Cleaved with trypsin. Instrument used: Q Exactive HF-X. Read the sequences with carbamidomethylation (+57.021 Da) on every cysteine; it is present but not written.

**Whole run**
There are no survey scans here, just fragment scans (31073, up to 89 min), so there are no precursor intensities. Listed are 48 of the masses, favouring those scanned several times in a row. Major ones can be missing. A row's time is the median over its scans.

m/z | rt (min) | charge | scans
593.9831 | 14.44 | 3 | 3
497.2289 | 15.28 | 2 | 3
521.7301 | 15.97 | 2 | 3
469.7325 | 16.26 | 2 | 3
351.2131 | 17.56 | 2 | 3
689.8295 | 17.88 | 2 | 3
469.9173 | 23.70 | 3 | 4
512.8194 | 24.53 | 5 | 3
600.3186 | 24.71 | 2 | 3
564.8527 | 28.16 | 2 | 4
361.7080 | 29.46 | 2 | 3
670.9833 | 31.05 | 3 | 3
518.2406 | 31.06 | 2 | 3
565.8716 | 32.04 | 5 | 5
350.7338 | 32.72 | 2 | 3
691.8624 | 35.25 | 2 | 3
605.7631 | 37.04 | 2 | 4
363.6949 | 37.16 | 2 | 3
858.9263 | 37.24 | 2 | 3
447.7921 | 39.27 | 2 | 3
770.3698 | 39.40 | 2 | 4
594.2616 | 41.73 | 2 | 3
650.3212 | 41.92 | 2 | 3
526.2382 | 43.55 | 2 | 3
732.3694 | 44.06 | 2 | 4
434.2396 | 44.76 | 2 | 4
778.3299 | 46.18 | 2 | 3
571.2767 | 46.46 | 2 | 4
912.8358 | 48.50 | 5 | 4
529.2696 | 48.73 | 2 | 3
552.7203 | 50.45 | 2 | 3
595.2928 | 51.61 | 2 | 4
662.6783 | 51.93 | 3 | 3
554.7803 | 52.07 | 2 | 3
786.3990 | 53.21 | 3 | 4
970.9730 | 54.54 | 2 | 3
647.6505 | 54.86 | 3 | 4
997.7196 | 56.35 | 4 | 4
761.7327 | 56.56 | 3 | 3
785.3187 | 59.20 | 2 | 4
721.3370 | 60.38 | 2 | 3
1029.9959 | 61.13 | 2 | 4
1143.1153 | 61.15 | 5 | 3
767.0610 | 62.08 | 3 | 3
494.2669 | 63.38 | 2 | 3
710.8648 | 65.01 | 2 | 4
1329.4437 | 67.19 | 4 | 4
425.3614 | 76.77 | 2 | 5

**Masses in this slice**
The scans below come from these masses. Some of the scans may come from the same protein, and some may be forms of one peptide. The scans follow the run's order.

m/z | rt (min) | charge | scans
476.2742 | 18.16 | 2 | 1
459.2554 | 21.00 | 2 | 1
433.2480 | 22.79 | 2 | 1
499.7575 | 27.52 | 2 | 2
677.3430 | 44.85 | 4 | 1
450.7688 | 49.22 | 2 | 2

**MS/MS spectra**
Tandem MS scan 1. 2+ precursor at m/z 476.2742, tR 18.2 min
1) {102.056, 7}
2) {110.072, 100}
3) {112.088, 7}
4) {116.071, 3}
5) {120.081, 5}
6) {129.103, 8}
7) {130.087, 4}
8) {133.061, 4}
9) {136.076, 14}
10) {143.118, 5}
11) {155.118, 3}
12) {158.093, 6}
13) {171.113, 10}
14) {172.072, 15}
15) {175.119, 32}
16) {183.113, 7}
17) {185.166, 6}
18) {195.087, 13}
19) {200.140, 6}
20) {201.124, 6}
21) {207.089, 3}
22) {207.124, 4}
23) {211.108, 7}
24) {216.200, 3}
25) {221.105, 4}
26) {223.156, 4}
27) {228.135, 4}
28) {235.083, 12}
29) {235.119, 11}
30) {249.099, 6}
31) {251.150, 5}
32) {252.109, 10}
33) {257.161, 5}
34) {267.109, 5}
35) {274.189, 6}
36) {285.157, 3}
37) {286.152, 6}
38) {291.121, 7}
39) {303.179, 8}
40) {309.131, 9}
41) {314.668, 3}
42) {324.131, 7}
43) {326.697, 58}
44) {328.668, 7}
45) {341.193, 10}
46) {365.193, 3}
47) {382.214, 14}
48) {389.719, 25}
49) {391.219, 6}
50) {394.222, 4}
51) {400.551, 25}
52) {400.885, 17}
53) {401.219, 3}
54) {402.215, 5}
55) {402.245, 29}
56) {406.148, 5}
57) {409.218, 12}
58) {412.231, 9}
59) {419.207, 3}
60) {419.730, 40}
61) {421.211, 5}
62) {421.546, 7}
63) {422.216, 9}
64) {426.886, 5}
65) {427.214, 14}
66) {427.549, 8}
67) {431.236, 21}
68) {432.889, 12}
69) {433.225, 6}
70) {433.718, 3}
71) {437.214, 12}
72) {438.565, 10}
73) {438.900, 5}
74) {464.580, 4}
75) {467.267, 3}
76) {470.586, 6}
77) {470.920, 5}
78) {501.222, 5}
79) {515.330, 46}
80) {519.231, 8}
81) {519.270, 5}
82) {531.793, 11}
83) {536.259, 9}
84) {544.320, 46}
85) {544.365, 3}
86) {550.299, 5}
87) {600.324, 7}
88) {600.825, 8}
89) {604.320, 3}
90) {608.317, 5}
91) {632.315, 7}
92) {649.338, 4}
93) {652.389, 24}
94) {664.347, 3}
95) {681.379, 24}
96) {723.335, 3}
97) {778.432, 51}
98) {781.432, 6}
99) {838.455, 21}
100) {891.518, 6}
Interpreted peaks: [(175.119, "y1"), (402.245, "y3"), (515.330, "y4"), (251.150, "b2"), (437.214, "b4"), (550.299, "b5"), (664.347, "b6"), (158.093, "y1-NH3"), (419.207, "b4-H2O"), (223.156, "a2"), (409.218, "a4"), (467.267, "p-H2O++"), (102.056, "imm(E)"), (110.072, "imm(H)"), (112.088, "imm(R-NH3)")]
Best match: HIGELNIR 0.55

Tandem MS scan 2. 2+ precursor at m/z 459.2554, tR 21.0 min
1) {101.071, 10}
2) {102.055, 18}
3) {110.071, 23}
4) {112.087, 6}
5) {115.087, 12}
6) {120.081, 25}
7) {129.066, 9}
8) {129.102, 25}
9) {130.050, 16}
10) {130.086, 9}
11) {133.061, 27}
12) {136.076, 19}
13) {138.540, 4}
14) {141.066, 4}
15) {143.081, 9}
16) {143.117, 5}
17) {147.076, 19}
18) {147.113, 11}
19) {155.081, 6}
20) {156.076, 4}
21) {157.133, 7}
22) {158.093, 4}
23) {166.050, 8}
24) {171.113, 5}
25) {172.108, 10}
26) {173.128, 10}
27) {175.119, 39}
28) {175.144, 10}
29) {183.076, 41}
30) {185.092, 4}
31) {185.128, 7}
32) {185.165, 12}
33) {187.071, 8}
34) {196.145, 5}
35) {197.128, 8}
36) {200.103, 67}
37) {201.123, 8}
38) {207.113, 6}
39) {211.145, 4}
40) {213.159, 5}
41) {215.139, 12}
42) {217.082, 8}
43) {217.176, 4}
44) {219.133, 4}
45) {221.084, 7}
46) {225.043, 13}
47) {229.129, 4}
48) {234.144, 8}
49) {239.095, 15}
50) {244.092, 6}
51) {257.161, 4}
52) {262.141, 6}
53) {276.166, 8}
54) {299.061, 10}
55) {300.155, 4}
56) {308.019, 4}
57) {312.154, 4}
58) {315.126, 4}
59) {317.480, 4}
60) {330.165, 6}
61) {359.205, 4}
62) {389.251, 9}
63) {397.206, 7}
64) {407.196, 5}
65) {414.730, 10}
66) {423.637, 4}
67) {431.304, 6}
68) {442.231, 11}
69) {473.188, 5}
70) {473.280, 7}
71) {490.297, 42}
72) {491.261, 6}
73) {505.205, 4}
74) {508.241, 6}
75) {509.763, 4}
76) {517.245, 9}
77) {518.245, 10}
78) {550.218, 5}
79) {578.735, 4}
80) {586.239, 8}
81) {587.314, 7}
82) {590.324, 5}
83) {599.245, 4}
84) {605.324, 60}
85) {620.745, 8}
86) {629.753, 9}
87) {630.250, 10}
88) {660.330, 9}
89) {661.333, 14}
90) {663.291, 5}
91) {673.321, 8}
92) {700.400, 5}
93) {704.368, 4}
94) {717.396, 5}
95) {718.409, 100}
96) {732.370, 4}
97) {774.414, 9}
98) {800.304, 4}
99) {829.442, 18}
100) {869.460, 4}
Interpreted peaks: [(175.119, "y1"), (276.166, "y2"), (389.251, "y3"), (490.297, "y4"), (605.324, "y5"), (718.409, "y6"), (200.103, "b2"), (158.093, "y1-NH3"), (587.314, "y5-H2O"), (700.400, "y6-H2O"), (829.442, "y7-NH3"), (414.730, "y7-H2O++"), (183.076, "b2-NH3"), (172.108, "a2"), (312.154, "int. IDT-H2O"), (330.165, "int. IDT"), (101.071, "imm(Q)"), (112.087, "imm(R-NH3)")]
Best match: AQIDTLTR 0.99

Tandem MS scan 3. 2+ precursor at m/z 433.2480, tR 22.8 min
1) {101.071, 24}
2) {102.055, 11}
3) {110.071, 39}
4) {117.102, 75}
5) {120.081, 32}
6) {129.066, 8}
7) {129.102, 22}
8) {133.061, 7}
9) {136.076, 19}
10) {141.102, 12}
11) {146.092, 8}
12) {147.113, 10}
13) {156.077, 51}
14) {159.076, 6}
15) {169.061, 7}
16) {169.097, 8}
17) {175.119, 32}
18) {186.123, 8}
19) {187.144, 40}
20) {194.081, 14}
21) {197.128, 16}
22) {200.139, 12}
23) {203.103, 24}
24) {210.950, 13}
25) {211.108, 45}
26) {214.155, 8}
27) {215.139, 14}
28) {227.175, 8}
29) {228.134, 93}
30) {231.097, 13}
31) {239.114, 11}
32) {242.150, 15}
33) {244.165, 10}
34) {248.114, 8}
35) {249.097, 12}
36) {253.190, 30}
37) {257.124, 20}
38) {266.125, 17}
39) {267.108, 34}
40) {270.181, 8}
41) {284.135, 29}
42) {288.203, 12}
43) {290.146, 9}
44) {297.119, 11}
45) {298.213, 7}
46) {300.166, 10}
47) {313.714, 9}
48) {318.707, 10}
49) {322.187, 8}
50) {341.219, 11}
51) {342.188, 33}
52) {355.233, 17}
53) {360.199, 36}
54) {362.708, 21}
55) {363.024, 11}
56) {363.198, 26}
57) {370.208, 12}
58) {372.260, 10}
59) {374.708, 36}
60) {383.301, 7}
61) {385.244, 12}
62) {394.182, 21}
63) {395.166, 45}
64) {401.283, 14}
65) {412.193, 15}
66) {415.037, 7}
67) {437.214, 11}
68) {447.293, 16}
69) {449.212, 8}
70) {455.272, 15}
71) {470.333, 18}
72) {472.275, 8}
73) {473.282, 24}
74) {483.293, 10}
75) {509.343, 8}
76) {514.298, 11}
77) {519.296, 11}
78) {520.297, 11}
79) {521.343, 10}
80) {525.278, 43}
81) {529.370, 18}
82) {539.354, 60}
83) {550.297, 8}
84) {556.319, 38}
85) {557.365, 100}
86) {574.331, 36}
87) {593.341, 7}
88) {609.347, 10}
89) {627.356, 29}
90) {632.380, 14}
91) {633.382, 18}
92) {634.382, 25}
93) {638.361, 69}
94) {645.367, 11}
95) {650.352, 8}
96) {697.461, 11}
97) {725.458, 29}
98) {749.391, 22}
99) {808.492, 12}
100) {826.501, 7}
Interpreted peaks: none
Best match: unidentified

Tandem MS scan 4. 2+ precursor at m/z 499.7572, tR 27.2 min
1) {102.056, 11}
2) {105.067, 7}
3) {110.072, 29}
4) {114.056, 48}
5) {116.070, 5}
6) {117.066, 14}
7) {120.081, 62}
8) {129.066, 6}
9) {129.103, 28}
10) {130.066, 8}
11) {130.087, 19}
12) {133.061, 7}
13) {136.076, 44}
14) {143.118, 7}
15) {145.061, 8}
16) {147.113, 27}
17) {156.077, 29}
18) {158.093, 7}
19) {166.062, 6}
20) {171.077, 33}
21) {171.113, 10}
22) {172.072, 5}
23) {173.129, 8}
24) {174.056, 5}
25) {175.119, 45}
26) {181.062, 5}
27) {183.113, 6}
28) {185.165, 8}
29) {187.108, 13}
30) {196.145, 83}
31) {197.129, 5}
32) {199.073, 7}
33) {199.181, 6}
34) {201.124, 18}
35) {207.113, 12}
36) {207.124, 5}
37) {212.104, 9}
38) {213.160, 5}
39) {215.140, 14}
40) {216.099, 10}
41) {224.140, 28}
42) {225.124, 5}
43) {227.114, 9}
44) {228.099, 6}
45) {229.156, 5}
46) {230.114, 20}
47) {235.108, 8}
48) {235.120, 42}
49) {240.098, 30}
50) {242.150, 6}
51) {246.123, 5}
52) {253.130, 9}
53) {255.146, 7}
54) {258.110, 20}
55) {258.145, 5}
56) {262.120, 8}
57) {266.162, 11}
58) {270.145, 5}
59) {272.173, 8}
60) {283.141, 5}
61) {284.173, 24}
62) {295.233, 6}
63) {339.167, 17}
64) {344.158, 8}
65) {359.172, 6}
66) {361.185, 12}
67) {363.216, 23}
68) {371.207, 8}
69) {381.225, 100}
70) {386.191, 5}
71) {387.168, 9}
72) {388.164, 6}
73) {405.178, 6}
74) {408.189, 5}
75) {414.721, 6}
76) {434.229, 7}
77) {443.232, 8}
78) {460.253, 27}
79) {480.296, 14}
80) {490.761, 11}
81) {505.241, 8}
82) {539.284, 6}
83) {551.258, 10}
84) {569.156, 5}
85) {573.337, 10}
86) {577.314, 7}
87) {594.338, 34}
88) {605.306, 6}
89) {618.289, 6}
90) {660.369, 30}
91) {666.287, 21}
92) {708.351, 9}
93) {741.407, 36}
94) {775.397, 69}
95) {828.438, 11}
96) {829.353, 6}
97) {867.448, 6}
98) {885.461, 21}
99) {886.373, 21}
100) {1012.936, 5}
Interpreted peaks: [(147.113, "y1"), (284.173, "y2"), (381.225, "y3"), (480.296, "y4"), (594.338, "y5"), (741.407, "y6"), (371.207, "y6++"), (828.438, "y7"), (414.721, "y7++"), (885.461, "y8"), (443.232, "y8++"), (114.056, "b1"), (171.077, "b2"), (258.110, "b3"), (405.178, "b4"), (618.289, "b6"), (129.103, "y1-H2O"), (130.087, "y1-NH3"), (266.162, "y2-H2O"), (363.216, "y3-H2O"), (577.314, "y5-NH3"), (867.448, "y8-H2O"), (434.229, "y8-H2O++"), (240.098, "b3-H2O"), (387.168, "b4-H2O"), (230.114, "a3"), (110.072, "imm(H)"), (120.081, "imm(F)")]
Best match: [+42.0106]-AGSFNVPHK 0.99

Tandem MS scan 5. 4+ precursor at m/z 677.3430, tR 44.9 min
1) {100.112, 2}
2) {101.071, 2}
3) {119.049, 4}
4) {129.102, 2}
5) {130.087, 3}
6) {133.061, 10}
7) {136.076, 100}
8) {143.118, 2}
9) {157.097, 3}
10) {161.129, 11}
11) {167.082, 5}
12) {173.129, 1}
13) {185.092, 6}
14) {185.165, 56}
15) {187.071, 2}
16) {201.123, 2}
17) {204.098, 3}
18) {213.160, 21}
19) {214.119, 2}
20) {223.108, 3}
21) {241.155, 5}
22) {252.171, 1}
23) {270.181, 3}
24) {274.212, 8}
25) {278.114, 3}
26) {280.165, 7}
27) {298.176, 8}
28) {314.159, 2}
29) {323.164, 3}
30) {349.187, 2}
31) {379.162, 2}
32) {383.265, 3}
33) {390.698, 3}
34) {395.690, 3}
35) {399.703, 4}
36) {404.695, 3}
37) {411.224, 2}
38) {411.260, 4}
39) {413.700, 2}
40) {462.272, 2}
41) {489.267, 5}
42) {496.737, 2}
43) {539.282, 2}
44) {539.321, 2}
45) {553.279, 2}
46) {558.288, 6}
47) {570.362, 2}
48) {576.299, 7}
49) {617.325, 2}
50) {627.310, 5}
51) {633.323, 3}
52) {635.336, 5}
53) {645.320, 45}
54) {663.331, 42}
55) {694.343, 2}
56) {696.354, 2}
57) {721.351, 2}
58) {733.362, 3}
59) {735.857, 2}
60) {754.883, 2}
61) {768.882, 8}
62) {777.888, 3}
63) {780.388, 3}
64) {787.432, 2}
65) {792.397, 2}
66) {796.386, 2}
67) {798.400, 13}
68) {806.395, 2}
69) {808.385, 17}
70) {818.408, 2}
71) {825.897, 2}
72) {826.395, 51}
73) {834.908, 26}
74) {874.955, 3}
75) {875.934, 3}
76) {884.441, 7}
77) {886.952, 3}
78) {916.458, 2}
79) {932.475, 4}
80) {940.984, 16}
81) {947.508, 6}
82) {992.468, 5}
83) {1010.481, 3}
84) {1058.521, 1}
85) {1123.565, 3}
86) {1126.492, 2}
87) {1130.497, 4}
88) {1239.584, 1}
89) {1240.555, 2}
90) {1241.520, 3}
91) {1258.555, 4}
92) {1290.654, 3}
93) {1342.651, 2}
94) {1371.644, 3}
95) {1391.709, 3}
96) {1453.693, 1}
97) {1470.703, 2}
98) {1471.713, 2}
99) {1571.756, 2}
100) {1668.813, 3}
Interpreted peaks: [(663.331, "y5"), (826.395, "y6"), (413.700, "y6++"), (1123.565, "y9"), (1571.756, "y13"), (916.458, "y15++"), (792.397, "b13++"), (884.441, "b15++"), (940.984, "b16++"), (129.102, "y1-H2O"), (130.087, "y1-NH3"), (553.279, "y9-H2O++"), (875.934, "b15-NH3++"), (932.475, "b16-NH3++"), (280.165, "int. PSL-H2O"), (298.176, "int. PSL"), (101.071, "imm(Q)"), (136.076, "imm(Y)")]
Best match: [-17.0265]-QLLEHRDFIGLDYPSLYMCKPK 0.90

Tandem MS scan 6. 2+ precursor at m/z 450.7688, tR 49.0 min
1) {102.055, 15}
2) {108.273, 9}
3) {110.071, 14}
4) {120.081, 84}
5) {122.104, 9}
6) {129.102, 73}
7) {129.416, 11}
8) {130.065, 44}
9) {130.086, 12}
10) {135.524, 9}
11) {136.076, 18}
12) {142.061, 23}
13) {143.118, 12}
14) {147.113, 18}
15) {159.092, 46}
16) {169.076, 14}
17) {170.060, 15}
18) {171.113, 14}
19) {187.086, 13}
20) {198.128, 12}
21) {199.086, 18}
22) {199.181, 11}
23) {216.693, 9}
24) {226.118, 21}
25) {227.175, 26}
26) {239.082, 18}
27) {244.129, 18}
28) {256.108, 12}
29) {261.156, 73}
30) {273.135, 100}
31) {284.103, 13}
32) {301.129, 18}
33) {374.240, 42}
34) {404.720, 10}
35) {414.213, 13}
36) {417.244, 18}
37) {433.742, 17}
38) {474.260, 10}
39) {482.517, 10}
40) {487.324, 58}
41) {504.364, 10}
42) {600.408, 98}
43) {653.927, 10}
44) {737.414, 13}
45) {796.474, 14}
Interpreted peaks: [(147.113, "y1"), (261.156, "y2"), (374.240, "y3"), (487.324, "y4"), (600.408, "y5"), (301.129, "b2"), (414.213, "b3"), (129.102, "y1-H2O"), (130.086, "y1-NH3"), (244.129, "y2-NH3"), (284.103, "b2-NH3"), (273.135, "a2"), (199.181, "int. LL-CO"), (227.175, "int. LL"), (159.092, "imm(W)")]
Best match: NWLLLNK 0.99

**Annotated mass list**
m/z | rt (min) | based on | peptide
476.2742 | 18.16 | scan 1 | HIGELNIR (uncertain)
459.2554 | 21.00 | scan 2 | AQIDTLTR
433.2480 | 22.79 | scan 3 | unknown
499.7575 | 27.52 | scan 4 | [+42.0106]-AGSFNVPHK
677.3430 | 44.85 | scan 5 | [-17.0265]-QLLEHRDFIGLDYPSLYMCKPK
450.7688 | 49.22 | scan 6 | NWLLLNK